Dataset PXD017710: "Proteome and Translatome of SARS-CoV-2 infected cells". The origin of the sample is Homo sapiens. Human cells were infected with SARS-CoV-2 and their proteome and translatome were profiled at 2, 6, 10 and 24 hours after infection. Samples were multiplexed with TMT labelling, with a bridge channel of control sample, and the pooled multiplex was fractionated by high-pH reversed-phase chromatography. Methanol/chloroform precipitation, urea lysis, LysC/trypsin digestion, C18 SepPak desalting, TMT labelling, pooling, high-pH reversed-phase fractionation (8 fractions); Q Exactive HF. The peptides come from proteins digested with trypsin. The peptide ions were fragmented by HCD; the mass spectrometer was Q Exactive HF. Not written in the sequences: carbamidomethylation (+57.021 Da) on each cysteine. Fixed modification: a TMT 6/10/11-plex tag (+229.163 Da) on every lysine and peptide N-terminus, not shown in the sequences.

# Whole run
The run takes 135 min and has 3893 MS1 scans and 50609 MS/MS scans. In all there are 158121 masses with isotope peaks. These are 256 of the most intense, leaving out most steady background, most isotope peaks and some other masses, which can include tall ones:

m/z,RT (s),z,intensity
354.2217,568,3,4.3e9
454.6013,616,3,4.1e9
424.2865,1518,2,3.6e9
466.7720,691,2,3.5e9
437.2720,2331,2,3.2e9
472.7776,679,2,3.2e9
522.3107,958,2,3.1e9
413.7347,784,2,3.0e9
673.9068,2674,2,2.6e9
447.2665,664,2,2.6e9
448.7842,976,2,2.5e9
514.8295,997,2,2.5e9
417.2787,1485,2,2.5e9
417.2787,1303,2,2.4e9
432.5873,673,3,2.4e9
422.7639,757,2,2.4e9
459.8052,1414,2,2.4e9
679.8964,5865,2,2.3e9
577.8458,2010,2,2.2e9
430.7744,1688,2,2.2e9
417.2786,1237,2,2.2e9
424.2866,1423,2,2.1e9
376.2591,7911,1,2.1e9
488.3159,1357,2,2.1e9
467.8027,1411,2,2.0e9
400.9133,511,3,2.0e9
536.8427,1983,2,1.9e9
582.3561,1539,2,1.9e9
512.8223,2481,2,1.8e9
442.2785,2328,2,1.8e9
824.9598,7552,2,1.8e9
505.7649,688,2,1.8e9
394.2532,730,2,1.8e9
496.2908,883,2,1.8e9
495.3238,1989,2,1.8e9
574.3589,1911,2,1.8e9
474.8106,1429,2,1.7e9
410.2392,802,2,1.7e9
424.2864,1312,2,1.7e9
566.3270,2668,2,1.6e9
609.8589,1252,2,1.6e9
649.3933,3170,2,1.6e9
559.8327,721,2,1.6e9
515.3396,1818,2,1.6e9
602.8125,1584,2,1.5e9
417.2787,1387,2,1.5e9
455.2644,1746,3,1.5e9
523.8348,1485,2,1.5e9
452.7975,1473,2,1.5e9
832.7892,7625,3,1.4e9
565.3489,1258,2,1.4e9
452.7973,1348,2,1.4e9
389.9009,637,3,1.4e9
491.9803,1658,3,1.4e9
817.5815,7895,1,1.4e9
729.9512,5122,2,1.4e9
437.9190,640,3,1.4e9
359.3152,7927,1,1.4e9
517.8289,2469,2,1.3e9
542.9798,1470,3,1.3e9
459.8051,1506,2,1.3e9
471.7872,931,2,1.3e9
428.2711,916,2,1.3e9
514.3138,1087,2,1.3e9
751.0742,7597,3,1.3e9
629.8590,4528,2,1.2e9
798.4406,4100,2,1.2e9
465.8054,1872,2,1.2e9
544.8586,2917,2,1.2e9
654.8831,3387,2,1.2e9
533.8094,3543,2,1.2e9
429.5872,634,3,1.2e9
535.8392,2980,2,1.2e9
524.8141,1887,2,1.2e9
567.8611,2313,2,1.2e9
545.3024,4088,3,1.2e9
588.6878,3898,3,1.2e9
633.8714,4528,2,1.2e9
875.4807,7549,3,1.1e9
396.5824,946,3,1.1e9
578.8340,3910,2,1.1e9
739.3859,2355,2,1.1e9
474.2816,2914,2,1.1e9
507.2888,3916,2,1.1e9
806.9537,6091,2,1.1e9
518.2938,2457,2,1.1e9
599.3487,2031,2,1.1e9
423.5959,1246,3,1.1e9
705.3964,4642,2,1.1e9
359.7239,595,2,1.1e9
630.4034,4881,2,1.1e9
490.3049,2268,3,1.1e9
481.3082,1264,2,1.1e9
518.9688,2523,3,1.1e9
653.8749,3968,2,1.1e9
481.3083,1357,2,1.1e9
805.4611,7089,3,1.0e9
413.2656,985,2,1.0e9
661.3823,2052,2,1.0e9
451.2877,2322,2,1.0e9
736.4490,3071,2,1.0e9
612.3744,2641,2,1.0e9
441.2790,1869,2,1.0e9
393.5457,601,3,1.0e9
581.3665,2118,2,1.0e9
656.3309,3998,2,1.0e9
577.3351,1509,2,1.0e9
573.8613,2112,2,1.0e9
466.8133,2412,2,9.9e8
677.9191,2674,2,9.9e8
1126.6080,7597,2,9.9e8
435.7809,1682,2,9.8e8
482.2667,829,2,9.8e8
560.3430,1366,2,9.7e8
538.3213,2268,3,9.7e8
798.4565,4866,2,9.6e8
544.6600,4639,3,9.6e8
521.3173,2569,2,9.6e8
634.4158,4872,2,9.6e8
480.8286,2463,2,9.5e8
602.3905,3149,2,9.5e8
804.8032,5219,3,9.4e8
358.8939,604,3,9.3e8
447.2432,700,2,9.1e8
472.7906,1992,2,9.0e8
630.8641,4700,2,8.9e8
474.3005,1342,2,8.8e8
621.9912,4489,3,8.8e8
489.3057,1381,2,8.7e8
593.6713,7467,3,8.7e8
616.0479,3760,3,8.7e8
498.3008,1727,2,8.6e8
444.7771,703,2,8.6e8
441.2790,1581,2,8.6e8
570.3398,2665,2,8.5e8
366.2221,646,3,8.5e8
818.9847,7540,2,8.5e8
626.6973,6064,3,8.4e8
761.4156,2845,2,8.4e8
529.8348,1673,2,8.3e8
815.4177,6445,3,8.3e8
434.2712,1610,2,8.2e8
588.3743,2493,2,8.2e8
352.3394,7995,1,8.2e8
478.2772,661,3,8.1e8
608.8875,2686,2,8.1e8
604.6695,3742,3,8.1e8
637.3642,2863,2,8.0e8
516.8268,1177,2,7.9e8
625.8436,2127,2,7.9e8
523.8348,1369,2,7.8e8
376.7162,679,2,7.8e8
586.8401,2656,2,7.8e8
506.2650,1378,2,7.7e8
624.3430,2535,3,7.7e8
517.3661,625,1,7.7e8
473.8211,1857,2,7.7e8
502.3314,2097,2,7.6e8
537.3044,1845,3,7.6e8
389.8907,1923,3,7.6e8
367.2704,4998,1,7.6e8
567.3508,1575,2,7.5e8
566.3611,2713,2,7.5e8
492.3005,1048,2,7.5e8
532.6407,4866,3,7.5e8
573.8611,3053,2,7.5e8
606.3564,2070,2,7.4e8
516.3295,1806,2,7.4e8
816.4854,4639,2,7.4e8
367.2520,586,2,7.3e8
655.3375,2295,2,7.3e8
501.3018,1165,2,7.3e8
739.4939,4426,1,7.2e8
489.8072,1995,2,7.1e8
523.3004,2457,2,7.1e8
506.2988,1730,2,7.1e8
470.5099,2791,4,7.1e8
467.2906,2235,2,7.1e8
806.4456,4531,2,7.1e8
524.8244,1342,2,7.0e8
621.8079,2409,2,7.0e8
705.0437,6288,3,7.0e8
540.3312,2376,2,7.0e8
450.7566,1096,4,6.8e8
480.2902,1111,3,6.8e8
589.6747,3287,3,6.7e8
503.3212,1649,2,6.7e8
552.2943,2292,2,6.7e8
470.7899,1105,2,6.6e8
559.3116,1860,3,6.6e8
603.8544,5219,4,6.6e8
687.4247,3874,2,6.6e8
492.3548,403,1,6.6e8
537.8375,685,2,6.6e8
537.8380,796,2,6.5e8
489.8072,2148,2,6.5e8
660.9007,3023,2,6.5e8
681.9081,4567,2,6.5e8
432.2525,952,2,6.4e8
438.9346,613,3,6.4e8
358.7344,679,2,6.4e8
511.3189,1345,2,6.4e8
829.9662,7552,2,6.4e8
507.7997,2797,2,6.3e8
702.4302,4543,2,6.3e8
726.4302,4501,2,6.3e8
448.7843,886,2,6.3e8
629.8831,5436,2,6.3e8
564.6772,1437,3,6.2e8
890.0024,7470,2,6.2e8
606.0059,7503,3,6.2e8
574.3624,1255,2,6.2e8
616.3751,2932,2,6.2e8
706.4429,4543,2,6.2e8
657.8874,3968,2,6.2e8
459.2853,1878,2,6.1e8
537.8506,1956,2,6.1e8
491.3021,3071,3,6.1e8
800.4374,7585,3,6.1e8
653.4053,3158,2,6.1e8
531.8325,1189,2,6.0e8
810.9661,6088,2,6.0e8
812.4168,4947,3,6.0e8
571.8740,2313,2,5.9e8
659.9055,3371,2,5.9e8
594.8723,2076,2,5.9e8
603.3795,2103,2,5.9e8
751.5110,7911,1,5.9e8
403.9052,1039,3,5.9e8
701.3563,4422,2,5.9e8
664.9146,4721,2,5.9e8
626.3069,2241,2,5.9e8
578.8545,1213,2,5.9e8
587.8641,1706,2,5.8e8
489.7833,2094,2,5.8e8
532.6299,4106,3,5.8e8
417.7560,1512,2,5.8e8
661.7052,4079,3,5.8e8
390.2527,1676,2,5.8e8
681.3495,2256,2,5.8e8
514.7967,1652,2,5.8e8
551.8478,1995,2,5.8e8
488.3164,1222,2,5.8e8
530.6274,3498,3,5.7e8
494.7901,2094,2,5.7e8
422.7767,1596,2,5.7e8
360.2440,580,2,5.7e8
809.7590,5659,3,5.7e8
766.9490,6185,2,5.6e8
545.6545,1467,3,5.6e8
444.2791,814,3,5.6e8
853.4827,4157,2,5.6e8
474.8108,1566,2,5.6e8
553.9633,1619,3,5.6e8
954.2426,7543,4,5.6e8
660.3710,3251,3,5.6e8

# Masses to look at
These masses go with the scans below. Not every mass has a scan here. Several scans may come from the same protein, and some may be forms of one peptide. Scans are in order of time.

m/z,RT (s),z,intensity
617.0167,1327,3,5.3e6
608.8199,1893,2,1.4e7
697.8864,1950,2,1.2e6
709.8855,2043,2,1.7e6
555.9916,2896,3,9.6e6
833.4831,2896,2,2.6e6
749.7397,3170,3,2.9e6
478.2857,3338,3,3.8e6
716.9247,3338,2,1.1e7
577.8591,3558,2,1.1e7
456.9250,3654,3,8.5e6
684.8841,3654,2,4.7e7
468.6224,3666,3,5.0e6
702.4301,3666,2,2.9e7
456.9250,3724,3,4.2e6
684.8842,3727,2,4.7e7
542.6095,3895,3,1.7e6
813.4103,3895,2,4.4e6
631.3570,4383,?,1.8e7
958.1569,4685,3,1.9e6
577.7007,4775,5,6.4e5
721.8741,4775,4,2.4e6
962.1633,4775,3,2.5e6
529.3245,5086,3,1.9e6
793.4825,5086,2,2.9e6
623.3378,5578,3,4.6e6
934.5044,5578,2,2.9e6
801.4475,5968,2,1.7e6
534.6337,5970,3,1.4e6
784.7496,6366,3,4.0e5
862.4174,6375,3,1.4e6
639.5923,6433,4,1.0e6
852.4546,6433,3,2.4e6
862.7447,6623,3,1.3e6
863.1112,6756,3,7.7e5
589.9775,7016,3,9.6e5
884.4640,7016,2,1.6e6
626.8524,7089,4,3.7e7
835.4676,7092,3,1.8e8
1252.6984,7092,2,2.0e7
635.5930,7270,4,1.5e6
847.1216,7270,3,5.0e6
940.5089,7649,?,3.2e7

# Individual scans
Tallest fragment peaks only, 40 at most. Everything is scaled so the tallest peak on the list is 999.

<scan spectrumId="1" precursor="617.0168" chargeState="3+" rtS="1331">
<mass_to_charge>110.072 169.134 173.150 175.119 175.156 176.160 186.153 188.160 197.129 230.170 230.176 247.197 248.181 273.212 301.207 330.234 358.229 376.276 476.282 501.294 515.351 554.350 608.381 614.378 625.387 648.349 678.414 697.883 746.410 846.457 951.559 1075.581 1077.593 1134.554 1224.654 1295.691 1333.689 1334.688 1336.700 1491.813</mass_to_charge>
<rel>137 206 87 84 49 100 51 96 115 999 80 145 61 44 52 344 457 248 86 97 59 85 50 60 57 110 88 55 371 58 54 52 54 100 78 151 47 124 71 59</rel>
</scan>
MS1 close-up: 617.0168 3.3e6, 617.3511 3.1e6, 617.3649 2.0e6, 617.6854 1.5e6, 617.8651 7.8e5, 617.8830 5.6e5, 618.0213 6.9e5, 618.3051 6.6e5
Fragment matches:
* 376.276 = y1
* 951.559 = y6
* 476.282 = y6^2+
* 1224.654 = y9
* 1295.691 = y10
* 648.349 = y10^2+
* 697.883 = y11^2+
* 1491.813 = y12
* 746.410 = y12^2+
* 358.229 = b1
* 554.350 = b3
* 625.387 = b4
* 515.351 = y2-NH3
* 678.414 = y3-NH3
* 330.234 = a1
* 169.134 = internal PV-CO
* 197.129 = internal PV
* 230.170 = cleaved tag
Candidate peptides: {"QPVAGSEGAQYRK": "99%"}
Source protein: Testin (TES, Q9UGI8)

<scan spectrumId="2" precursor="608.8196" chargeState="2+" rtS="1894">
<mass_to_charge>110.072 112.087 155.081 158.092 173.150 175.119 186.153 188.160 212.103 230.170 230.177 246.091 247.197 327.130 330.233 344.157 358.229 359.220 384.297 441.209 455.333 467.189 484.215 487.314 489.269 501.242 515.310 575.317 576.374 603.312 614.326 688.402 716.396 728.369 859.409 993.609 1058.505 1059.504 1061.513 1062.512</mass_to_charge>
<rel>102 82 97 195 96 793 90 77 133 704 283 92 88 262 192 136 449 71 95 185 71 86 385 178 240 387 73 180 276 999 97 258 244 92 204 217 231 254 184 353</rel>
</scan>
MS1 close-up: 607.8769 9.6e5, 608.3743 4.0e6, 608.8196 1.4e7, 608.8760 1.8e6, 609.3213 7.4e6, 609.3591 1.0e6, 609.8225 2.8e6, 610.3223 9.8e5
Fragment matches:
* 175.119 = y1
* 501.242 = y5
* 614.326 = y6
* 728.369 = y7
* 859.409 = y8
* 358.229 = b1
* 489.269 = b2
* 603.312 = b3
* 716.396 = b4
* 158.092 = y1-NH3
* 484.215 = y5-NH3
* 330.233 = a1
* 575.317 = a3
* 688.402 = a4
* 155.081 = internal PG
* 212.103 = internal PGG
* 246.091 = internal MN
* 327.130 = internal PGGD
* 112.087 = Imm-R-NH3
* 230.170 = cleaved tag
Candidate peptides: {"QMNIPGGDR": "99%"}
Source protein: Testin (TES, Q9UGI8)

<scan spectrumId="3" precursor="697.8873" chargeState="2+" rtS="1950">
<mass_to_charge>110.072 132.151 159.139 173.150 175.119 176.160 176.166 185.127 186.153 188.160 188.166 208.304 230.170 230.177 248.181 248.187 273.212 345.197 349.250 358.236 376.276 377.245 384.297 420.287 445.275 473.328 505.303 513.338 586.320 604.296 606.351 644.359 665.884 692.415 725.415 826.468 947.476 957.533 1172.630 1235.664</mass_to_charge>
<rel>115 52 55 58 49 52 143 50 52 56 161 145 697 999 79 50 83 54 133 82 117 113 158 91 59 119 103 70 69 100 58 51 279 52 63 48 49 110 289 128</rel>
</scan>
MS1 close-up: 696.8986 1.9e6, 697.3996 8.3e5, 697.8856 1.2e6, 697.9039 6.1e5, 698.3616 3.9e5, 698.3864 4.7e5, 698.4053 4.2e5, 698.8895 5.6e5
Fragment matches:
* 376.276 = y1
* 692.415 = y4
* 345.197 = b1
* 604.296 = b3
* 230.170 = cleaved tag
Candidate peptides: {"DMQVNTTK": "90%"}
Source protein: Lysosomal dipeptide transporter MFSD1 (MFSD1, Q9H3U5)

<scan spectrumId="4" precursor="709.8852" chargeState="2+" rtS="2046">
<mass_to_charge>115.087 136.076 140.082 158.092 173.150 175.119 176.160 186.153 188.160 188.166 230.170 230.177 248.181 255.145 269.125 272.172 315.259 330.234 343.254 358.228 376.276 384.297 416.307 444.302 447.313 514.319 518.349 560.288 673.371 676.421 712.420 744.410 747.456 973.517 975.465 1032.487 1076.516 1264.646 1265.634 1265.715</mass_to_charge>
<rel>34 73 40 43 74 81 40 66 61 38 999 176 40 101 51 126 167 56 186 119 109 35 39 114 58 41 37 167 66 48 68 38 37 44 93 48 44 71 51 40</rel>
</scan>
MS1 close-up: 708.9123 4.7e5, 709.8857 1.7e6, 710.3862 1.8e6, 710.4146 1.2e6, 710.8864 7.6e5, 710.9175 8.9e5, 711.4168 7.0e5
Fragment matches:
* 175.119 = y1
* 272.172 = y2
* 975.465 = y9
* 1076.516 = y10
* 343.254 = b1
* 444.302 = b2
* 712.420 = b5
* 158.092 = y1-NH3
* 255.145 = y2-NH3
* 315.259 = a1
* 416.307 = a2
* 269.125 = internal PGN
* 136.076 = Imm-Y
* 230.170 = cleaved tag
Candidate peptides: {"ITPGNYGNTPR": "99%"}
Source protein: Terminal uridylyltransferase 7 (TUT7, Q5VYS8)

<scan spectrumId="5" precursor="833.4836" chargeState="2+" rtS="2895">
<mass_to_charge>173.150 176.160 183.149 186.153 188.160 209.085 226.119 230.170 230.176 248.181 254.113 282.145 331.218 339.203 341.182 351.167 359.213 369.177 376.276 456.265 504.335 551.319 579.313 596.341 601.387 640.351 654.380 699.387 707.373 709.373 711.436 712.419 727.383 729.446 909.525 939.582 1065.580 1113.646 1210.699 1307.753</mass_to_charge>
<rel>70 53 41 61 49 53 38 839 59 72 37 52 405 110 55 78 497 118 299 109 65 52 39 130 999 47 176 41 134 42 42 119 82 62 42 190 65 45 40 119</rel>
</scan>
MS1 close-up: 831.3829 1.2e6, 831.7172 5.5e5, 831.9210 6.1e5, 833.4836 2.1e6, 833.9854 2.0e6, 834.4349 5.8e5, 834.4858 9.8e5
Fragment matches:
* 376.276 = y1
* 504.335 = y2
* 601.387 = y3
* 729.446 = y4
* 939.582 = y6
* 1113.646 = y8
* 1210.699 = y9
* 1307.753 = y10
* 654.380 = y10^2+
* 359.213 = b1
* 456.265 = b2
* 640.351 = b4
* 727.383 = b5
* 1065.580 = b8
* 711.436 = y4-H2O
* 712.419 = y4-NH3
* 709.373 = b5-H2O
* 331.218 = a1
* 699.387 = a5
* 226.119 = internal QP
* 282.145 = internal PPS
* 339.203 = internal PLQ
* 369.177 = internal PPSS
* 579.313 = internal PPSSPL
* 230.170 = cleaved tag
Candidate peptides: {"EPPSSPLQPQK": "99%"}
Source protein: La-related protein 4B (LARP4B, Q92615)

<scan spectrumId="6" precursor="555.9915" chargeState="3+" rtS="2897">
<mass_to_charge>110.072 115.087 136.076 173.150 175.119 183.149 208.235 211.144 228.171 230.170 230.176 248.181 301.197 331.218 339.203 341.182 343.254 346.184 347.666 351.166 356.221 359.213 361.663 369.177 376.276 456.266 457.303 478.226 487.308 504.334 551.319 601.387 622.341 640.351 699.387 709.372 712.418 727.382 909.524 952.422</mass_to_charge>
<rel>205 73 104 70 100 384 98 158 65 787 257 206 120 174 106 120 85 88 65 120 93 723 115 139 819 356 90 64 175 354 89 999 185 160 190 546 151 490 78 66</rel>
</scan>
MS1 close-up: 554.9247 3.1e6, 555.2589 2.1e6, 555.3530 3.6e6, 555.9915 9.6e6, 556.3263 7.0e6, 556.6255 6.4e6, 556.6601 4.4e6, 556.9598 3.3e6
Same neutral mass as scan 5, in a different charge state and at about the same time. Recurring here: scan 5's b1, b2, b4, b5, y1, y2 and y3.
Fragment matches:
* 376.276 = y1
* 504.334 = y2
* 601.387 = y3
* 301.197 = y3^2+
* 359.213 = b1
* 456.266 = b2
* 640.351 = b4
* 727.382 = b5
* 487.308 = y2-NH3
* 712.418 = y4-NH3
* 622.341 = b4-H2O
* 709.372 = b5-H2O
* 331.218 = a1
* 699.387 = a5
* 183.149 = internal PL-CO
* 211.144 = internal PL
* 339.203 = internal PLQ
* 369.177 = internal PPSS
* 230.170 = cleaved tag
Candidate peptides: {"EPPSSPLQPQK": "99%"}
Source protein: La-related protein 4B (LARP4B, Q92615)

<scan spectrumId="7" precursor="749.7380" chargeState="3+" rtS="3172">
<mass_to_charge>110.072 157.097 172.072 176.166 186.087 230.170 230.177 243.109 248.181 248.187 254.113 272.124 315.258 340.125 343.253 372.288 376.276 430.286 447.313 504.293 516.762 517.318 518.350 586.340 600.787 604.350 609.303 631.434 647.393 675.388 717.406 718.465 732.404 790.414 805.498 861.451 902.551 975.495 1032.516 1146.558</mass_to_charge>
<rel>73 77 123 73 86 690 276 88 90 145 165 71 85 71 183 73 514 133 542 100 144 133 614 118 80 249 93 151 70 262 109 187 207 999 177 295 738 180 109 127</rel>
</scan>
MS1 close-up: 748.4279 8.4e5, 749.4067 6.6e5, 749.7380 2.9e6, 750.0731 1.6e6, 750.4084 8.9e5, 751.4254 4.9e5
Fragment matches:
* 376.276 = y1
* 447.313 = y2
* 518.350 = y3
* 631.434 = y4
* 718.465 = y5
* 805.498 = y6
* 902.551 = y7
* 343.253 = b1
* 430.286 = b2
* 517.318 = b3
* 604.350 = b4
* 675.388 = b5
* 790.414 = b6
* 861.451 = b7
* 975.495 = b8
* 1032.516 = b9
* 1146.558 = b10
* 586.340 = b4-H2O
* 315.258 = a1
* 647.393 = a5
* 172.072 = internal NG
* 186.087 = internal AN
* 243.109 = internal ANG
* 254.113 = internal PSS-H2O
* 272.124 = internal PSS
* 230.170 = cleaved tag
Candidate peptides: {"LSSSADANGNAQPSSLAAK": "99%"}
Source protein: Sorbin and SH3 domain-containing protein 1 (SORBS1, Q9BX66)

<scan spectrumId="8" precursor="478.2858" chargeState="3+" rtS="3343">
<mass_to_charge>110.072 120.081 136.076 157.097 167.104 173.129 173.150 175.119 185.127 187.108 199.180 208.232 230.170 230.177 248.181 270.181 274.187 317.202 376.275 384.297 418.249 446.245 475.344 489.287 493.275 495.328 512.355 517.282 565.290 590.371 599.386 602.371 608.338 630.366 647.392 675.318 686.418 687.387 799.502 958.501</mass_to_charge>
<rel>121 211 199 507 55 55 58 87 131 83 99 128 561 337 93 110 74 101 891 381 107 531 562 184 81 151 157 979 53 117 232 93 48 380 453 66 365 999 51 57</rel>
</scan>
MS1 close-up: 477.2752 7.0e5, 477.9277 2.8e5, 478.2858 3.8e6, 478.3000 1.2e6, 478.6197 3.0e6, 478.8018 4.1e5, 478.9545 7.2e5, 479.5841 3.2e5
Fragment matches:
* 376.275 = y1
* 475.344 = y2
* 590.371 = y3
* 647.392 = y4
* 317.202 = b1
* 446.245 = b2
* 517.282 = b3
* 630.366 = b4
* 687.387 = b5
* 958.501 = b8
* 418.249 = a2
* 489.287 = a3
* 602.371 = a4
* 157.097 = internal GV
* 185.127 = internal AL
* 270.181 = internal LGV
* 230.170 = cleaved tag
Candidate peptides: {"SEALGVGDVK": "99%"}
Source protein: Testin (TES, Q9UGI8)

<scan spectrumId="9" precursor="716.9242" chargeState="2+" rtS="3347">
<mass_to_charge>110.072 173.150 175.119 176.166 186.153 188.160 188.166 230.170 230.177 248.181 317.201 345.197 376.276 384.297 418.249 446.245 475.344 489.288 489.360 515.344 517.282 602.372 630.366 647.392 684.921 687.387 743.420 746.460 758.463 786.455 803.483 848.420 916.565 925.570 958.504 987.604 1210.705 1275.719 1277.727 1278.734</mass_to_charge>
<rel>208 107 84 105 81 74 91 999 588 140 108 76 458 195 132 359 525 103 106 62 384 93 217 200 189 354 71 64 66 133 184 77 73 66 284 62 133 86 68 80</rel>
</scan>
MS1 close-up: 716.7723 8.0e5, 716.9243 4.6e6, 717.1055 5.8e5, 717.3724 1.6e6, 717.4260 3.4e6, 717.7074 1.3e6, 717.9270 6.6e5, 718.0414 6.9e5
The same neutral mass as scan 8, at another charge and at about the same time. Recurring here: that scan's b2, b3, b4, b5, b8, y1, y2 and y4.
Fragment matches:
* 376.276 = y1
* 475.344 = y2
* 647.392 = y4
* 746.460 = y5
* 803.483 = y6
* 916.565 = y7
* 987.604 = y8
* 317.201 = b1
* 446.245 = b2
* 517.282 = b3
* 630.366 = b4
* 687.387 = b5
* 786.455 = b6
* 958.504 = b8
* 418.249 = a2
* 489.288 = a3
* 602.372 = a4
* 758.463 = a6
* 230.170 = cleaved tag
Candidate peptides: {"SEALGVGDVK": "99%"}
Source protein: Testin (TES, Q9UGI8)

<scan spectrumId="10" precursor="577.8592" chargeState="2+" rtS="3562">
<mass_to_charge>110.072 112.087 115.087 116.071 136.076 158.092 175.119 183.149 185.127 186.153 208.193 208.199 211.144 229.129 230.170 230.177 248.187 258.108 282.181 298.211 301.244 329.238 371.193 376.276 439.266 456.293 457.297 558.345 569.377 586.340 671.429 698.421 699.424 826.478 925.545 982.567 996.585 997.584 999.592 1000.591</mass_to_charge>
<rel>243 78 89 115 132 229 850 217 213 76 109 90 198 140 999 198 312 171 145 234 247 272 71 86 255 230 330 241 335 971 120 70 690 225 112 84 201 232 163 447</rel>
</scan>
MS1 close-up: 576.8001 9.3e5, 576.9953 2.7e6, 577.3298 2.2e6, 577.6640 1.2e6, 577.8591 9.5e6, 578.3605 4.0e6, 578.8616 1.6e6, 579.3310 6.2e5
Fragment matches:
* 175.119 = y1
* 456.293 = y4
* 569.377 = y5
* 698.421 = y6
* 826.478 = y7
* 329.238 = b1
* 457.297 = b2
* 586.340 = b3
* 699.424 = b4
* 158.092 = y1-NH3
* 229.129 = y2-NH3
* 439.266 = y4-NH3
* 301.244 = a1
* 558.345 = a3
* 671.429 = a4
* 183.149 = internal LP-CO
* 185.127 = internal LA
* 211.144 = internal LP
* 258.108 = internal QE
* 282.181 = internal PLA
* 371.193 = internal QEL
* 112.087 = Imm-R-NH3
* 230.170 = cleaved tag
Candidate peptides: {"VQELPLAR": "99%"}
Source protein: Nuclear transcription factor Y subunit gamma (NFYC, Q13952)

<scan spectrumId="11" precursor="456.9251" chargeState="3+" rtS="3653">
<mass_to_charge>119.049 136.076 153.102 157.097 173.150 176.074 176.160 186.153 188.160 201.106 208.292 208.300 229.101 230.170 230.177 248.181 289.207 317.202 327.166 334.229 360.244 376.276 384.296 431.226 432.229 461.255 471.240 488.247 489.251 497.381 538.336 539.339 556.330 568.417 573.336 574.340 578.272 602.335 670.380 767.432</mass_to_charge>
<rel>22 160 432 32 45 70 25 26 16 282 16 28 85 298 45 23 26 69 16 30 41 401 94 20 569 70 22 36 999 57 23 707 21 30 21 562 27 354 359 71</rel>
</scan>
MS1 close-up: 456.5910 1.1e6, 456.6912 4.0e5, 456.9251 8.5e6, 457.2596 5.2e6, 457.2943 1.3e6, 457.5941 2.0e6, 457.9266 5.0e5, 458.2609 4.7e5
Fragment matches:
* 376.276 = y1
* 539.339 = y2
* 670.380 = y3
* 767.432 = y4
* 317.202 = b1
* 432.229 = b2
* 489.251 = b3
* 602.335 = b4
* 471.240 = b3-H2O
* 289.207 = a1
* 461.255 = a3
* 574.340 = a4
* 201.106 = internal PM-CO
* 229.101 = internal PM
* 136.076 = Imm-Y
* 230.170 = cleaved tag
Candidate peptides: {"SDGIPMYK": "99%"}
Source protein: Testin (TES, Q9UGI8)

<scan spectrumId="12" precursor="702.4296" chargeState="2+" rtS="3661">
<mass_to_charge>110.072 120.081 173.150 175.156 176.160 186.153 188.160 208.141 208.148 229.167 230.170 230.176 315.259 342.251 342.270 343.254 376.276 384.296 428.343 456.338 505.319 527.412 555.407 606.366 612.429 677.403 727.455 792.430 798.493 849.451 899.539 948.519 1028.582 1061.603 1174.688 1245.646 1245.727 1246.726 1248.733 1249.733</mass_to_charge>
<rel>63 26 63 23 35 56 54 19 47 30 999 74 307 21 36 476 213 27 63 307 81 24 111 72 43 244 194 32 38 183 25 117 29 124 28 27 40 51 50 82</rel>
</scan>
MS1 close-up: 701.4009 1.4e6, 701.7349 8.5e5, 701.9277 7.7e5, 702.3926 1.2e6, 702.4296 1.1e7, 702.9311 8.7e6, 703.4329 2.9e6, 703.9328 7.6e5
Fragment matches:
* 376.276 = y1
* 505.319 = y2
* 606.366 = y3
* 677.403 = y4
* 792.430 = y5
* 849.451 = y6
* 948.519 = y7
* 1061.603 = y8
* 343.254 = b1
* 456.338 = b2
* 555.407 = b3
* 612.429 = b4
* 727.455 = b5
* 798.493 = b6
* 899.539 = b7
* 1028.582 = b8
* 315.259 = a1
* 428.343 = a2
* 527.412 = a3
* 230.170 = cleaved tag
Candidate peptides: {"IIVGDATEK": "99%"}
Source protein: Splicing factor 45 (RBM17, Q96I25)

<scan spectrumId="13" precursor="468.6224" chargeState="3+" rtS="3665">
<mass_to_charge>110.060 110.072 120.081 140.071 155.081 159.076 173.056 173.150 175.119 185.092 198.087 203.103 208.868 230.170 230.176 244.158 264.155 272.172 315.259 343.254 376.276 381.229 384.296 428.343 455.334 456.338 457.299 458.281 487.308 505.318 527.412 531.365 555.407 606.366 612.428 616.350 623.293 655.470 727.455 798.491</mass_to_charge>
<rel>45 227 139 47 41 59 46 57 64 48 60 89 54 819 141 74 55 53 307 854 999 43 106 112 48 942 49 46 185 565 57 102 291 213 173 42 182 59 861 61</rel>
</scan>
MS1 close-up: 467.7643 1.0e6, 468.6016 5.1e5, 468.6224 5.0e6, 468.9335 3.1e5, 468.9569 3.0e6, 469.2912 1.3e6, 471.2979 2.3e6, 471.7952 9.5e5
The same neutral mass as scan 12, at another charge and at about the same time. Recurring here: scan 12's b2, b3, b4, b5, b6, y1, y2 and y3.
Fragment matches:
* 376.276 = y1
* 505.318 = y2
* 606.366 = y3
* 343.254 = b1
* 456.338 = b2
* 555.407 = b3
* 612.428 = b4
* 727.455 = b5
* 798.491 = b6
* 487.308 = y2-H2O
* 244.158 = y2-H2O^2+
* 315.259 = a1
* 428.343 = a2
* 527.412 = a3
* 173.056 = internal GD
* 230.170 = cleaved tag
Candidate peptides: {"IIVGDATEK": "99%"}
Source protein: Splicing factor 45 (RBM17, Q96I25)

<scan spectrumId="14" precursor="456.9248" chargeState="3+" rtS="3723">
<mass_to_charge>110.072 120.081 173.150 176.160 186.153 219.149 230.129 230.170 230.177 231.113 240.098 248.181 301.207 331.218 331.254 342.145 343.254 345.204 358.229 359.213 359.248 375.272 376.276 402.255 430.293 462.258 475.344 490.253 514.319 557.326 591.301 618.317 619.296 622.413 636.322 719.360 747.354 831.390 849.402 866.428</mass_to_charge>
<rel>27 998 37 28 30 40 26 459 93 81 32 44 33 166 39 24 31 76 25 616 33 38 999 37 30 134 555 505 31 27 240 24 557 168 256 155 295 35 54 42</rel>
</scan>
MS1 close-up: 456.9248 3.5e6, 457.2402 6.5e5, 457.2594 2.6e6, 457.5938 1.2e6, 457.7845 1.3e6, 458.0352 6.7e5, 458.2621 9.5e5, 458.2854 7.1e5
Fragment matches:
* 376.276 = y1
* 475.344 = y2
* 622.413 = y3
* 359.213 = b1
* 490.253 = b2
* 619.296 = b3
* 747.354 = b4
* 359.248 = y1-NH3
* 331.218 = a1
* 462.258 = a2
* 591.301 = a3
* 719.360 = a4
* 120.081 = Imm-F
* 230.170 = cleaved tag
Candidate peptides: {"EMEQFVK": "99%"}
Source protein: Testin (TES, Q9UGI8)

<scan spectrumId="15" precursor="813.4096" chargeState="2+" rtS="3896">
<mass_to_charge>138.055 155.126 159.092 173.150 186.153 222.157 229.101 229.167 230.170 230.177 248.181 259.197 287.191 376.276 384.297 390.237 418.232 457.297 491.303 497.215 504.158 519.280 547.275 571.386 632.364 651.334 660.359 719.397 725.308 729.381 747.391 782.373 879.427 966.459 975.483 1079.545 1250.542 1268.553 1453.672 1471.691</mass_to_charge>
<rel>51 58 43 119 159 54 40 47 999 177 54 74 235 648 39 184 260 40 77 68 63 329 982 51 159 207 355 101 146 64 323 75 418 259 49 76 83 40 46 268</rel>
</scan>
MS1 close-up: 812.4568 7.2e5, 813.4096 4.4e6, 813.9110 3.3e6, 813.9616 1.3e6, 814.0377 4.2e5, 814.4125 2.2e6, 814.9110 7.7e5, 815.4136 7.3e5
Fragment matches:
* 376.276 = y1
* 491.303 = y2
* 651.334 = y3
* 782.373 = y4
* 879.427 = y5
* 966.459 = y6
* 1079.545 = y7
* 287.191 = b1
* 418.232 = b2
* 547.275 = b3
* 660.359 = b4
* 747.391 = b5
* 975.483 = b7
* 1250.542 = b9
* 729.381 = b5-H2O
* 259.197 = a1
* 390.237 = a2
* 519.280 = a3
* 632.364 = a4
* 719.397 = a5
* 229.101 = internal PM
* 504.158 = internal PMCD
* 230.170 = cleaved tag
Candidate peptides: {"GMEISPMCDK": "99%"}
Source protein: Isoform 5 of 3',5'-cyclic-AMP phosphodiesterase 4D (PDE4D, Q08499-6) (or a close relative)

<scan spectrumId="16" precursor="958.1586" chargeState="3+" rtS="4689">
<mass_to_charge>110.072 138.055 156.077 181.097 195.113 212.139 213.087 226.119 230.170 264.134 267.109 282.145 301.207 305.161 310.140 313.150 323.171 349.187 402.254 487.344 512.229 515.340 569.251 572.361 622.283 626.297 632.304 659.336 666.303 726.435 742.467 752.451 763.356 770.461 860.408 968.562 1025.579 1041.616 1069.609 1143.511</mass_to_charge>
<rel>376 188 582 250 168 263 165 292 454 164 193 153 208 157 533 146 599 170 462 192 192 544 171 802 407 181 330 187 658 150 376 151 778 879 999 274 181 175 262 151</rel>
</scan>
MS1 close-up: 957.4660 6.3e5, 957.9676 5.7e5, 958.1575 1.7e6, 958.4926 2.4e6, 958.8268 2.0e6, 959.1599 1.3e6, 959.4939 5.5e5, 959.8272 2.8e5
Fragment matches:
* 156.077 = y1
* 512.229 = y4
* 569.251 = y5
* 666.303 = y6
* 763.356 = y7
* 860.408 = y8
* 301.207 = b1
* 402.254 = b2
* 515.340 = b3
* 572.361 = b4
* 770.461 = b6
* 968.562 = b8
* 1069.609 = b9
* 267.109 = y2-NH3
* 752.451 = b6-H2O
* 487.344 = a3
* 742.467 = a6
* 1041.616 = a9
* 195.113 = internal PP
* 213.087 = internal PD
* 226.119 = internal PQ
* 310.140 = internal PPD
* 313.150 = internal PSQ
* 323.171 = internal PPQ
* 349.187 = internal PPPG
* 622.283 = internal PPDPSQ
* 632.304 = internal PPQPPD
* 110.072 = Imm-H
* 230.170 = cleaved tag
Candidate peptides: {"ATLGPTPTTPPQPPDPSQPPPGPMQH": "99%"}
Source protein: E3 ubiquitin-protein ligase PPP1R11 (PPP1R11, O60927)

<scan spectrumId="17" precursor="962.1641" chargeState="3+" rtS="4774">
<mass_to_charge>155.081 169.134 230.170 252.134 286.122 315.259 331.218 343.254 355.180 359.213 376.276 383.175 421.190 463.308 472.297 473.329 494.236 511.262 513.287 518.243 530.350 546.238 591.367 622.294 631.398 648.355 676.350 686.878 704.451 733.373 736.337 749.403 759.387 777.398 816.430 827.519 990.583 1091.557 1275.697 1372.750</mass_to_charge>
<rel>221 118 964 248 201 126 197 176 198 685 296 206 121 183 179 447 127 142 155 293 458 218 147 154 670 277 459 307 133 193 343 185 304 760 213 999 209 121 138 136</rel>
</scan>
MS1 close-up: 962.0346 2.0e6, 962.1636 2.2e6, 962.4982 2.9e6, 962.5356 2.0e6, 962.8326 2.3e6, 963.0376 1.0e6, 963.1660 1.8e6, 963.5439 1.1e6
Fragment matches:
* 376.276 = y1
* 473.329 = y2
* 530.350 = y3
* 631.398 = y4
* 827.519 = y6
* 990.583 = y7
* 1275.697 = y10
* 1372.750 = y11
* 686.878 = y11^2+
* 359.213 = b1
* 513.287 = b3
* 676.350 = b4
* 777.398 = b5
* 759.387 = b5-H2O
* 331.218 = a1
* 648.355 = a4
* 749.403 = a5
* 155.081 = internal PG
* 252.134 = internal PPG
* 286.122 = internal PGM
* 383.175 = internal PPGM
* 494.236 = internal PPGAGN
* 546.238 = internal PPGMY
* 230.170 = cleaved tag
Candidate peptides: {"EPGYTPPGAGNQNPPGMYPVTGPK": "99%"}
Source protein: Lipoma-preferred partner (LPP, Q93052)

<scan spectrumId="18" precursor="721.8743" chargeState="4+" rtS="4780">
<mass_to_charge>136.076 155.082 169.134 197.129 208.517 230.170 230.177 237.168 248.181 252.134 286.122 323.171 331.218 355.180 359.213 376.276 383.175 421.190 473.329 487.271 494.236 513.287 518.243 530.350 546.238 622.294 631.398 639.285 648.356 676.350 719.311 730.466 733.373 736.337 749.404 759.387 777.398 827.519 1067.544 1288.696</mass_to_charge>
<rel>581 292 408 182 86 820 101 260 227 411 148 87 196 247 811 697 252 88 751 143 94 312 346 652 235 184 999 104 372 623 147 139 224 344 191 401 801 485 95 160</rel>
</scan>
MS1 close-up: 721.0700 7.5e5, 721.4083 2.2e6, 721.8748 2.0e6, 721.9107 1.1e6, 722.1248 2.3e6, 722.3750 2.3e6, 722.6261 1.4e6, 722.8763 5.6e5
Same neutral mass as scan 17, in a different charge state and at about the same time. Recurring here: scan 17's b3, b4, b5, y1, y2, y3, y4 and y6.
Fragment matches:
* 376.276 = y1
* 473.329 = y2
* 237.168 = y2^2+
* 530.350 = y3
* 631.398 = y4
* 730.466 = y5
* 827.519 = y6
* 359.213 = b1
* 513.287 = b3
* 676.350 = b4
* 777.398 = b5
* 759.387 = b5-H2O
* 331.218 = a1
* 648.356 = a4
* 749.404 = a5
* 155.082 = internal PG
* 169.134 = internal PV-CO
* 197.129 = internal PV
* 252.134 = internal PPG
* 286.122 = internal PGM
* 323.171 = internal PPGA
* 383.175 = internal PPGM
* 494.236 = internal PPGAGN
* 546.238 = internal PPGMY
* 136.076 = Imm-Y
* 230.170 = cleaved tag
Candidate peptides: {"EPGYTPPGAGNQNPPGMYPVTGPK": "90%"}
Source protein: Lipoma-preferred partner (LPP, Q93052)

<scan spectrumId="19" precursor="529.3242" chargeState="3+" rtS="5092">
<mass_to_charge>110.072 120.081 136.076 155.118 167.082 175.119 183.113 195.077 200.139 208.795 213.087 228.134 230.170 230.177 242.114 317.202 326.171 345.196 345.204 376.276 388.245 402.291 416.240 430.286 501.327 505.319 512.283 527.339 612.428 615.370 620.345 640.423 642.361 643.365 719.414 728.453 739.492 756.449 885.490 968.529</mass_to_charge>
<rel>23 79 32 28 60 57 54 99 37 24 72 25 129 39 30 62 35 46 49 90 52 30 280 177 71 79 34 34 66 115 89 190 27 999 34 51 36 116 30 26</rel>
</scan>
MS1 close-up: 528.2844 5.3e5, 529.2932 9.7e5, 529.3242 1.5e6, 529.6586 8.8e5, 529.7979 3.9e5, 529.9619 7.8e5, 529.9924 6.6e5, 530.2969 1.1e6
Fragment matches:
* 376.276 = y1
* 505.319 = y2
* 620.345 = y3
* 719.414 = y4
* 317.202 = b1
* 430.286 = b2
* 527.339 = b3
* 640.423 = b4
* 739.492 = b5
* 402.291 = a2
* 612.428 = a4
* 230.170 = cleaved tag
Candidate peptides: {"SLPLVQVDEK": "99%"}
Source protein: La-related protein 4B (LARP4B, Q92615)

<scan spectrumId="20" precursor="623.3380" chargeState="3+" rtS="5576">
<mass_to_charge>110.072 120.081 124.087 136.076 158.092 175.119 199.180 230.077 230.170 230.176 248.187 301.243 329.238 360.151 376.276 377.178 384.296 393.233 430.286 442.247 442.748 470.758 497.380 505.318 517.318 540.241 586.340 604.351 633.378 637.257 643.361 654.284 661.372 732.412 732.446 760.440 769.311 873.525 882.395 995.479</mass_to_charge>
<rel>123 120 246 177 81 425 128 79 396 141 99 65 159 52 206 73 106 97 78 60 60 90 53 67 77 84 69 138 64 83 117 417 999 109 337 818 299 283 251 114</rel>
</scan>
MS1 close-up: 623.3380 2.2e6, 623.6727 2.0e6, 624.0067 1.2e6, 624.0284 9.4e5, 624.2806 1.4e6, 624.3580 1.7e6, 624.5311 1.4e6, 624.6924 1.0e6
Fragment matches:
* 175.119 = y1
* 377.178 = y3
* 540.241 = y4
* 654.284 = y5
* 769.311 = y6
* 882.395 = y7
* 995.479 = y8
* 329.238 = b1
* 430.286 = b2
* 517.318 = b3
* 604.351 = b4
* 661.372 = b5
* 760.440 = b6
* 873.525 = b7
* 158.092 = y1-NH3
* 360.151 = y3-NH3
* 637.257 = y5-NH3
* 586.340 = b4-H2O
* 643.361 = b5-H2O
* 301.243 = a1
* 633.378 = a5
* 732.446 = a6
* 230.077 = internal DN
* 136.076 = Imm-Y
* 230.170 = cleaved tag
Candidate peptides: {"VTSSGVLLLDNYSDR": "99%"}
Source protein: Isoform 5 of 3',5'-cyclic-AMP phosphodiesterase 4D (PDE4D, Q08499-6) (or a close relative)

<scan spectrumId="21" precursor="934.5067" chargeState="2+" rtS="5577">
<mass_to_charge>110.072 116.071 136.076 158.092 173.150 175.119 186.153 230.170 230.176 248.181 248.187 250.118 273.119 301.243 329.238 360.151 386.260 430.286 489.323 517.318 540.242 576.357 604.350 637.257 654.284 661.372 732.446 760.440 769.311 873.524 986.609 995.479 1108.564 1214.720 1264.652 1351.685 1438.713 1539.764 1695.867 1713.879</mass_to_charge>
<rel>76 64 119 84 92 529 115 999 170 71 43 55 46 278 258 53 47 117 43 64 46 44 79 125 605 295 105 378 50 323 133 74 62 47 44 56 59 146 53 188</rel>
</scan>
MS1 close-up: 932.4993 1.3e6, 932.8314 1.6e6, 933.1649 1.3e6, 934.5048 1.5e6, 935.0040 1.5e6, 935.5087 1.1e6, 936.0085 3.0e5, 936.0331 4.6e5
Same neutral mass as scan 20, at another charge and at about the same time. Shared peaks include scan 20's b5, b6, b7, y1, y4, y5, y6 and y8.
Fragment matches:
* 175.119 = y1
* 540.242 = y4
* 654.284 = y5
* 769.311 = y6
* 995.479 = y8
* 1108.564 = y9
* 1264.652 = y11
* 1351.685 = y12
* 1438.713 = y13
* 1539.764 = y14
* 329.238 = b1
* 430.286 = b2
* 517.318 = b3
* 604.350 = b4
* 661.372 = b5
* 760.440 = b6
* 873.524 = b7
* 986.609 = b8
* 1214.720 = b10
* 158.092 = y1-NH3
* 273.119 = y2-NH3
* 360.151 = y3-NH3
* 637.257 = y5-NH3
* 301.243 = a1
* 489.323 = a3
* 576.357 = a4
* 732.446 = a6
* 136.076 = Imm-Y
* 230.170 = cleaved tag
Candidate peptides: {"VTSSGVLLLDNYSDR": "99%"}
Source protein: Isoform 5 of 3',5'-cyclic-AMP phosphodiesterase 4D (PDE4D, Q08499-6) (or a close relative)

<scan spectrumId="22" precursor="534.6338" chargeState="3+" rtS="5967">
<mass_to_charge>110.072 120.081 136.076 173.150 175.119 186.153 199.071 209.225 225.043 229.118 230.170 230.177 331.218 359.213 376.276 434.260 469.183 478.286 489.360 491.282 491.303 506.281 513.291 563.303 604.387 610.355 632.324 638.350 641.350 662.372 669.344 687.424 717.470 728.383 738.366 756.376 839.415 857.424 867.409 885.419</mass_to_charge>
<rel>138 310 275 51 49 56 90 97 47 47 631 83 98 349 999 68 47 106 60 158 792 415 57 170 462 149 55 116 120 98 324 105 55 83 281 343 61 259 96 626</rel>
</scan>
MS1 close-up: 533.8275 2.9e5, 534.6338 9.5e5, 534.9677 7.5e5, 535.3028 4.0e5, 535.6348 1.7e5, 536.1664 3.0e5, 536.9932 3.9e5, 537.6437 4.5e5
Fragment matches:
* 376.276 = y1
* 491.303 = y2
* 604.387 = y3
* 717.470 = y4
* 359.213 = b1
* 506.281 = b2
* 669.344 = b3
* 756.376 = b4
* 885.419 = b5
* 738.366 = b4-H2O
* 867.409 = b5-H2O
* 331.218 = a1
* 478.286 = a2
* 641.350 = a3
* 728.383 = a4
* 857.424 = a5
* 229.118 = internal LD
* 120.081 = Imm-F
* 136.076 = Imm-Y
* 230.170 = cleaved tag
Candidate peptides: {"EFYSEILDK": "99%"}
Source protein: Large ribosomal subunit protein bL28m (MRPL28, Q13084)

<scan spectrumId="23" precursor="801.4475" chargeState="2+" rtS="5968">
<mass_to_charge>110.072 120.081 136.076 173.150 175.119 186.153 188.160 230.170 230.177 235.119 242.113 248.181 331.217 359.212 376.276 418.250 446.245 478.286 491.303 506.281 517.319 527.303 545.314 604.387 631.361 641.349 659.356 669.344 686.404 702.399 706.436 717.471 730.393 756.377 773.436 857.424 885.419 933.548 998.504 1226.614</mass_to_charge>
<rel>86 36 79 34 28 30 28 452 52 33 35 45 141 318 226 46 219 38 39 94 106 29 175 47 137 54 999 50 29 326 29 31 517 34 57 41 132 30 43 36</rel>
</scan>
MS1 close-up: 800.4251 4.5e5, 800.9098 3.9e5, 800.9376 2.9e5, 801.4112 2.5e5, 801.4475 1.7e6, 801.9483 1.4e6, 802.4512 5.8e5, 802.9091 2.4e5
The same neutral mass as scan 22, at another charge and at about the same time. Recurring here: that scan's b2, b3, b4, b5, y1, y2, y3 and y4.
Fragment matches:
* 376.276 = y1
* 491.303 = y2
* 604.387 = y3
* 717.471 = y4
* 933.548 = y6
* 359.212 = b1
* 506.281 = b2
* 669.344 = b3
* 756.377 = b4
* 885.419 = b5
* 998.504 = b6
* 1226.614 = b8
* 331.217 = a1
* 478.286 = a2
* 641.349 = a3
* 857.424 = a5
* 120.081 = Imm-F
* 136.076 = Imm-Y
* 230.170 = cleaved tag
Candidate peptides: {"EFYSEILDK": "99%"}
Source protein: Large ribosomal subunit protein bL28m (MRPL28, Q13084)

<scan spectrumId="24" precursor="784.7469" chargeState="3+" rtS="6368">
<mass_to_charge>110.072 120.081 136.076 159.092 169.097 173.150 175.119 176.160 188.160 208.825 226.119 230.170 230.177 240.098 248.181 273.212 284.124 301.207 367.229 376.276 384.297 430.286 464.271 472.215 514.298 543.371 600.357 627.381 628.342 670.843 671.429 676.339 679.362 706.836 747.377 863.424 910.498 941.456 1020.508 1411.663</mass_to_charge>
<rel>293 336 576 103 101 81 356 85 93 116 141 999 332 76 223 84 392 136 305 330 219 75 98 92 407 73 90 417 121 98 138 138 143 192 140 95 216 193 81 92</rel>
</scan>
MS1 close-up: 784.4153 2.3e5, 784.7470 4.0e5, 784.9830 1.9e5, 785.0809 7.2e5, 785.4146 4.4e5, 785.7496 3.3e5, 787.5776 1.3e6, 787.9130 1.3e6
Fragment matches:
* 175.119 = y1
* 863.424 = y14^2+
* 367.229 = b1
* 514.298 = b2
* 627.381 = b3
* 910.498 = b6
* 1020.508 = y8-NH3
* 284.124 = internal PAD
* 110.072 = Imm-H
* 120.081 = Imm-F
* 136.076 = Imm-Y
* 230.170 = cleaved tag
Candidate peptides: {"HFIPADYLESTEEFIRR": "90%"}
Source protein: Sorbin and SH3 domain-containing protein 1 (SORBS1, Q9BX66)

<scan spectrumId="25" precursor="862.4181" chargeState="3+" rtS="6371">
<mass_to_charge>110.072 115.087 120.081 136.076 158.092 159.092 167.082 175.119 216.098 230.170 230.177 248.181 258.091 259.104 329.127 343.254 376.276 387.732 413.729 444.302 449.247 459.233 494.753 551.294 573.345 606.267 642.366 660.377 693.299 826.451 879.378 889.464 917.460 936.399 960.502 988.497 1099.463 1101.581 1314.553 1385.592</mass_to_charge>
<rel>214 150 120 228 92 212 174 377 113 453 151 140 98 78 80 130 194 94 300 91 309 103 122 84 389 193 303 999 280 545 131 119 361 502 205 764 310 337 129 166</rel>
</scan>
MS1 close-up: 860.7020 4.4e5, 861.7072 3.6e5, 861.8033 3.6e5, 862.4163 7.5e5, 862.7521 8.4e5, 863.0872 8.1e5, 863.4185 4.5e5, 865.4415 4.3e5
Fragment matches:
* 175.119 = y1
* 606.267 = y5
* 693.299 = y6
* 879.378 = y7
* 936.399 = y8
* 1099.463 = y9
* 1314.553 = y11
* 1385.592 = y12
* 343.254 = b1
* 444.302 = b2
* 573.345 = b3
* 660.377 = b4
* 917.460 = b6
* 988.497 = b7
* 1101.581 = b8
* 158.092 = y1-NH3
* 642.366 = b4-H2O
* 889.464 = a6
* 960.502 = a7
* 216.098 = internal SQ
* 258.091 = internal PC
* 259.104 = internal SGN
* 329.127 = internal PCA
* 136.076 = Imm-Y
* 159.092 = Imm-W
* 230.170 = cleaved tag
Candidate peptides: {"LTESPCALVASQYGWSGNMER": "99%"}
Source protein: Endoplasmin (HSP90B1, P14625)

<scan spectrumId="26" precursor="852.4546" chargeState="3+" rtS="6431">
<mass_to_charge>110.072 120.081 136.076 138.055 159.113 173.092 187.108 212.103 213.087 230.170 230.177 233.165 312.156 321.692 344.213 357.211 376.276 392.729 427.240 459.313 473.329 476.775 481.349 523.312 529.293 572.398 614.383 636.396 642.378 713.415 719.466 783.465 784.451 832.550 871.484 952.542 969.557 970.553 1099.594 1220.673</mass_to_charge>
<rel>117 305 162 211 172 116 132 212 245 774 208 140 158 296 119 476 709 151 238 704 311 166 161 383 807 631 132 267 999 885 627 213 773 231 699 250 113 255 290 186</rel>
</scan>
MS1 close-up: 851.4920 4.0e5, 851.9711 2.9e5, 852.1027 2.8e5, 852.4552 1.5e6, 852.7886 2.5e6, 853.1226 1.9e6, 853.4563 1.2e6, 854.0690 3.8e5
Fragment matches:
* 376.276 = y1
* 523.312 = y2
* 636.396 = y3
* 783.465 = y4
* 344.213 = b1
* 529.293 = b3
* 642.378 = b4
* 713.415 = b5
* 784.451 = b6
* 871.484 = b7
* 970.553 = b8
* 1099.594 = b9
* 459.313 = y2-CH4SO
* 572.398 = y3-CH4SO
* 719.466 = y4-CH4SO
* 832.550 = y5-CH4SO
* 1220.673 = y9-CH4SO
* 952.542 = b8-H2O
* 614.383 = a4
* 159.113 = internal SV-CO
* 173.092 = internal TA
* 187.108 = internal SV
* 120.081 = Imm-F
* 230.170 = cleaved tag
Candidate peptides: {"NGQLAASVETAGDSELFLM[Oxidation]K": "99%"}
Source protein: Fascin (FSCN1, Q16658)

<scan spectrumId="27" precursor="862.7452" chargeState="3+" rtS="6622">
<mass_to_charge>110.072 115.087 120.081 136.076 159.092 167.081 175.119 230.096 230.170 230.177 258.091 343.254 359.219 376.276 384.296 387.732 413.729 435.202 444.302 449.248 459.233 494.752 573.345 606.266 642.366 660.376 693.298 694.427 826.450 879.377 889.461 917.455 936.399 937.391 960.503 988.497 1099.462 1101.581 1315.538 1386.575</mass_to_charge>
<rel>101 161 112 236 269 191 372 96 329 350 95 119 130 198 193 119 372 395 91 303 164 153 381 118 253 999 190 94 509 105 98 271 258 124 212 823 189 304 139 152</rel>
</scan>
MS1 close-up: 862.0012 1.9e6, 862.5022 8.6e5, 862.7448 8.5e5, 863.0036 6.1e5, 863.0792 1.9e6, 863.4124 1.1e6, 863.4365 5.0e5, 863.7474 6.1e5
Against scan 25, this peptide measures about 0.98 Da heavier. Shared peaks include scan 25's b7, b8, y1, y5, y6, y7, y8 and y9. Moved by the same mass: that scan's y11 to 1315.538, y12 to 1386.575.
Fragment matches:
* 175.119 = y1
* 435.202 = y3
* 606.266 = y5
* 693.298 = y6
* 879.377 = y7
* 936.399 = y8
* 1099.462 = y9
* 1315.538 = y11
* 1386.575 = y12
* 343.254 = b1
* 444.302 = b2
* 573.345 = b3
* 660.376 = b4
* 917.455 = b6
* 988.497 = b7
* 1101.581 = b8
* 642.366 = b4-H2O
* 889.461 = a6
* 960.503 = a7
* 230.096 = internal PC-CO
* 258.091 = internal PC
* 136.076 = Imm-Y
* 159.092 = Imm-W
* 230.170 = cleaved tag
Candidate peptides: {"LTESPCALVASQ[Deamidated]YGWSGNMER": "98%"}
Source protein: Endoplasmin (HSP90B1, P14625)

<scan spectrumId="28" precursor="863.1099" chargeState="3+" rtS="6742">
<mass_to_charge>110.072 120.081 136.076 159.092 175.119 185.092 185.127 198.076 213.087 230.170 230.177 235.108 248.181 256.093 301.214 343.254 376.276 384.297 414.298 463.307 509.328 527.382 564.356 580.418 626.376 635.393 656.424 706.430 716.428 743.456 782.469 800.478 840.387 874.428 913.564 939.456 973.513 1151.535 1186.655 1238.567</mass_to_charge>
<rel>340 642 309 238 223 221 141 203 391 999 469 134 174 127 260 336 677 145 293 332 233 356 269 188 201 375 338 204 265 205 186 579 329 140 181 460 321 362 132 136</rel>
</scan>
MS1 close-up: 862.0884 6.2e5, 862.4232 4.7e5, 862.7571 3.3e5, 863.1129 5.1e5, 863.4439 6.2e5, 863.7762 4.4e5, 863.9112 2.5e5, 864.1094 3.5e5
Fragment matches: no assignments
Candidate peptides: unknown

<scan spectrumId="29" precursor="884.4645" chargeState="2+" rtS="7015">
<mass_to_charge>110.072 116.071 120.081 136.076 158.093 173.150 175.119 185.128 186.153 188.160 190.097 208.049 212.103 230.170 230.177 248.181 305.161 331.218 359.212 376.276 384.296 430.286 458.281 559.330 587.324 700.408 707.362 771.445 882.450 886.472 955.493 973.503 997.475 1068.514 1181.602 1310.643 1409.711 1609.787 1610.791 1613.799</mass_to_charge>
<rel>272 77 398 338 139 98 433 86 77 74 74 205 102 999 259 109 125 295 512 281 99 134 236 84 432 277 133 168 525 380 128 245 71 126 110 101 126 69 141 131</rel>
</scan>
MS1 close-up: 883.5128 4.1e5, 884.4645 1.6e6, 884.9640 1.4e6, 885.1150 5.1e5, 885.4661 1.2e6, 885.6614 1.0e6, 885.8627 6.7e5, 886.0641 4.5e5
Fragment matches:
* 175.119 = y1
* 882.450 = y7
* 997.475 = y8
* 1068.514 = y9
* 1181.602 = y10
* 1310.643 = y11
* 1409.711 = y12
* 359.212 = b1
* 458.281 = b2
* 587.324 = b3
* 700.408 = b4
* 771.445 = b5
* 886.472 = b6
* 973.503 = b7
* 158.093 = y1-NH3
* 305.161 = y2-NH3
* 955.493 = b7-H2O
* 331.218 = a1
* 430.286 = a2
* 559.330 = a3
* 185.128 = internal LA
* 120.081 = Imm-F
* 230.170 = cleaved tag
Candidate peptides: {"EVELADSMQTLFR": "99%"}
Source protein: Neurofibromin (NF1, P21359)

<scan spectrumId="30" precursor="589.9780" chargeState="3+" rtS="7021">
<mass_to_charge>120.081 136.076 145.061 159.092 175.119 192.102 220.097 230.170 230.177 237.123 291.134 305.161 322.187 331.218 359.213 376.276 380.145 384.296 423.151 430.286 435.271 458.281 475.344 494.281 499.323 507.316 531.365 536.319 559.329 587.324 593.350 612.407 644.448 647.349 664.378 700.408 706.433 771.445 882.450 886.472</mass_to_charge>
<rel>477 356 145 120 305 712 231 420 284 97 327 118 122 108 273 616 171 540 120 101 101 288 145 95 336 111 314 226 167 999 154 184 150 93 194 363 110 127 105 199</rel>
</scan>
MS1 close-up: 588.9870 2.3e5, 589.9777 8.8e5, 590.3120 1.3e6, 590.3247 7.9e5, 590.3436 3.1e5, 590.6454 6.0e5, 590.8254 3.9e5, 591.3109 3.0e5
Same neutral mass as scan 29, in a different charge state and at about the same time. Recurring here: scan 29's b1, b2, b3, b4, b5, b6, y1 and y7.
Fragment matches:
* 175.119 = y1
* 322.187 = y2
* 435.271 = y3
* 536.319 = y4
* 664.378 = y5
* 882.450 = y7
* 359.213 = b1
* 458.281 = b2
* 587.324 = b3
* 700.408 = b4
* 771.445 = b5
* 886.472 = b6
* 305.161 = y2-NH3
* 647.349 = y5-NH3
* 331.218 = a1
* 430.286 = a2
* 559.329 = a3
* 120.081 = Imm-F
* 230.170 = cleaved tag
Candidate peptides: {"EVELADSMQTLFR": "99%"}
Source protein: Neurofibromin (NF1, P21359)

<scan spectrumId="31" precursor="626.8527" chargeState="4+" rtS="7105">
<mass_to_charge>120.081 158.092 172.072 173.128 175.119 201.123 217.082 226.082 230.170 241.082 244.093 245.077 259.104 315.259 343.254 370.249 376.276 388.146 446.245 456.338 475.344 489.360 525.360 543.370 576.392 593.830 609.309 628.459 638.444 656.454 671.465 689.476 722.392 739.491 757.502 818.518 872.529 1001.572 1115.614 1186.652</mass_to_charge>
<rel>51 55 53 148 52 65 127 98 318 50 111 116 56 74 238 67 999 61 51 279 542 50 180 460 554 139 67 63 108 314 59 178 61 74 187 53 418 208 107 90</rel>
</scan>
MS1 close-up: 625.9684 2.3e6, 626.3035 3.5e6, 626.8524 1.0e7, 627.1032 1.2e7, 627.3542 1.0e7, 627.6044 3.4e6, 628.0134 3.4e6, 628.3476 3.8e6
Fragment matches:
* 376.276 = y1
* 475.344 = y2
* 576.392 = y3
* 689.476 = y4
* 818.518 = y5
* 343.254 = b1
* 456.338 = b2
* 543.370 = b3
* 656.454 = b4
* 757.502 = b5
* 872.529 = b6
* 1001.572 = b7
* 1115.614 = b8
* 1186.652 = b9
* 671.465 = y4-H2O
* 525.360 = b3-H2O
* 638.444 = b4-H2O
* 739.491 = b5-H2O
* 315.259 = a1
* 628.459 = a4
* 172.072 = internal GN
* 173.128 = internal IS-CO
* 201.123 = internal IS
* 217.082 = internal TD
* 226.082 = internal EN-H2O
* 244.093 = internal EN
* 245.077 = internal DE
* 259.104 = internal SGN
* 388.146 = internal SGNE
* 230.170 = cleaved tag
Candidate peptides: {"LISLTDENALSGNEELTVK": "99%"}
Source protein: Endoplasmin (HSP90B1, P14625)

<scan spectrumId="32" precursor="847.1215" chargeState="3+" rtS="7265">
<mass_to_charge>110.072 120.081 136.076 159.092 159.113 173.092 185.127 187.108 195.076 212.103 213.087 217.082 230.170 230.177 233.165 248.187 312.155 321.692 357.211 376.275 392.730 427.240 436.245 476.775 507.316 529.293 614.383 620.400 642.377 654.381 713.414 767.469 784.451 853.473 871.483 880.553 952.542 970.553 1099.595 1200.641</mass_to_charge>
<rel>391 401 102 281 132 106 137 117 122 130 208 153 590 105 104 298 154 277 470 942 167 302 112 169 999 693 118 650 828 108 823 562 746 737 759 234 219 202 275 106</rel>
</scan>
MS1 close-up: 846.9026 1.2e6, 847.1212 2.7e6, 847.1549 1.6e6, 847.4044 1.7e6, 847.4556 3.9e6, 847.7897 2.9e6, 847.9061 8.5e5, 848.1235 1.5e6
Relative to scan 26, the neutral mass is about 16.00 Da lighter. Recurring here: scan 26's b3, b4, b5, b6, b7, b8, b9 and y1. Moved by the same mass: scan 26's y2 to 507.316, y3 to 620.400, y4 to 767.469.
Fragment matches:
* 376.275 = y1
* 507.316 = y2
* 620.400 = y3
* 767.469 = y4
* 880.553 = y5
* 529.293 = b3
* 642.377 = b4
* 713.414 = b5
* 784.451 = b6
* 871.483 = b7
* 970.553 = b8
* 1099.595 = b9
* 1200.641 = b10
* 853.473 = b7-H2O
* 952.542 = b8-H2O
* 614.383 = a4
* 159.113 = internal SV-CO
* 173.092 = internal TA
* 185.127 = internal LA
* 187.108 = internal SV
* 217.082 = internal SE
* 120.081 = Imm-F
* 230.170 = cleaved tag
Candidate peptides: {"NGQLAASVETAGDSELFLMK": "99%"}
Source protein: Fascin (FSCN1, Q16658)

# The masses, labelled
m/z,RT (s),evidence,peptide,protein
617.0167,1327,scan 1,QPVAGSEGAQYRK,TES
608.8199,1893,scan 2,QMNIPGGDR,TES
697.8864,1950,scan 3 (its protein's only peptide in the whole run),DMQVNTTK,MFSD1 (rests on one peptide)
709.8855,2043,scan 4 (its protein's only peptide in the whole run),ITPGNYGNTPR,TUT7 (rests on one peptide)
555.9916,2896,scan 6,EPPSSPLQPQK,LARP4B
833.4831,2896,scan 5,EPPSSPLQPQK,LARP4B
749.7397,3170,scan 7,LSSSADANGNAQPSSLAAK,SORBS1
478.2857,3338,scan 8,SEALGVGDVK,TES
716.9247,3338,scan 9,SEALGVGDVK,TES
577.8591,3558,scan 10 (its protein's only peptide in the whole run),VQELPLAR,NFYC (rests on one peptide)
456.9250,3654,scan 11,SDGIPMYK,TES
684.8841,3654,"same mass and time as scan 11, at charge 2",SDGIPMYK,TES
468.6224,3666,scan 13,IIVGDATEK,RBM17
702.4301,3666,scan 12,IIVGDATEK,RBM17
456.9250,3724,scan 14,EMEQFVK,TES
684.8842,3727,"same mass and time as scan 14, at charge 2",EMEQFVK,TES
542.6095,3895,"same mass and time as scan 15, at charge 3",GMEISPMCDK,PDE4D (or a close relative)
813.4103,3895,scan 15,GMEISPMCDK,PDE4D (or a close relative)
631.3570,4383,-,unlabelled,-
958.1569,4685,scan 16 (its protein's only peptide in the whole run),ATLGPTPTTPPQPPDPSQPPPGPMQH,PPP1R11 (rests on one peptide)
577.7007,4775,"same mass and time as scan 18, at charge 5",EPGYTPPGAGNQNPPGMYPVTGPK,LPP
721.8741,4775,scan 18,EPGYTPPGAGNQNPPGMYPVTGPK,LPP
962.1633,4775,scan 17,EPGYTPPGAGNQNPPGMYPVTGPK,LPP
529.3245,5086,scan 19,SLPLVQVDEK,LARP4B
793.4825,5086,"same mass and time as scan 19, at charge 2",SLPLVQVDEK,LARP4B
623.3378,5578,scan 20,VTSSGVLLLDNYSDR,PDE4D (or a close relative)
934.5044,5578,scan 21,VTSSGVLLLDNYSDR,PDE4D (or a close relative)
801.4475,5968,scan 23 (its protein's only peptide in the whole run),EFYSEILDK,MRPL28 (rests on one peptide)
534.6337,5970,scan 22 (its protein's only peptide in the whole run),EFYSEILDK,MRPL28 (rests on one peptide)
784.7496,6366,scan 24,HFIPADYLESTEEFIRR,SORBS1
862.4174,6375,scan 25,LTESPCALVASQYGWSGNMER,HSP90B1
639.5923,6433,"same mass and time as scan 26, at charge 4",NGQLAASVETAGDSELFLM[Oxidation]K,FSCN1
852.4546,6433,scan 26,NGQLAASVETAGDSELFLM[Oxidation]K,FSCN1
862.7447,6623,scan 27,LTESPCALVASQ[Deamidated]YGWSGNMER,HSP90B1
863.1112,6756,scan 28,unlabelled,-
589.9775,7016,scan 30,EVELADSMQTLFR,NF1
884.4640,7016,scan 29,EVELADSMQTLFR,NF1
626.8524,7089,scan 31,LISLTDENALSGNEELTVK,HSP90B1
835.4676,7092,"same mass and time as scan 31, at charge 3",LISLTDENALSGNEELTVK,HSP90B1
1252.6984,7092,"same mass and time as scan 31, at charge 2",LISLTDENALSGNEELTVK,HSP90B1
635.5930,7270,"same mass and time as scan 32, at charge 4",NGQLAASVETAGDSELFLMK,FSCN1
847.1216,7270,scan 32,NGQLAASVETAGDSELFLMK,FSCN1
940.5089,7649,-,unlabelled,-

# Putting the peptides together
- Scans 1, 2, 8, 9, 11 and 14: 5 peptides of Testin (TES, Q9UGI8). These scans cover residues 81-88, 135-147, 174-180, 184-193 and 205-213 of its 421 residues.
- Scans 5, 6 and 19: 2 peptides of La-related protein 4B (LARP4B, Q92615). These scans cover residues 216-225 and 660-670 of its 738 residues.
- Scans 7 and 24: 2 peptides of Sorbin and SH3 domain-containing protein 1 (SORBS1, Q9BX66). These scans cover residues 114-132 and 716-732 of its 1292 residues.
- Scans 15, 20 and 21: 2 peptides of Isoform 5 of 3',5'-cyclic-AMP phosphodiesterase 4D (PDE4D, Q08499-6). These scans cover residues 530-544 and 589-598 of its 745 residues. Each could also come from a close relative.
- Scans 25, 27 and 31: 2 peptides of Endoplasmin (HSP90B1, P14625). These scans cover residues 117-135 and 640-660 of its 803 residues.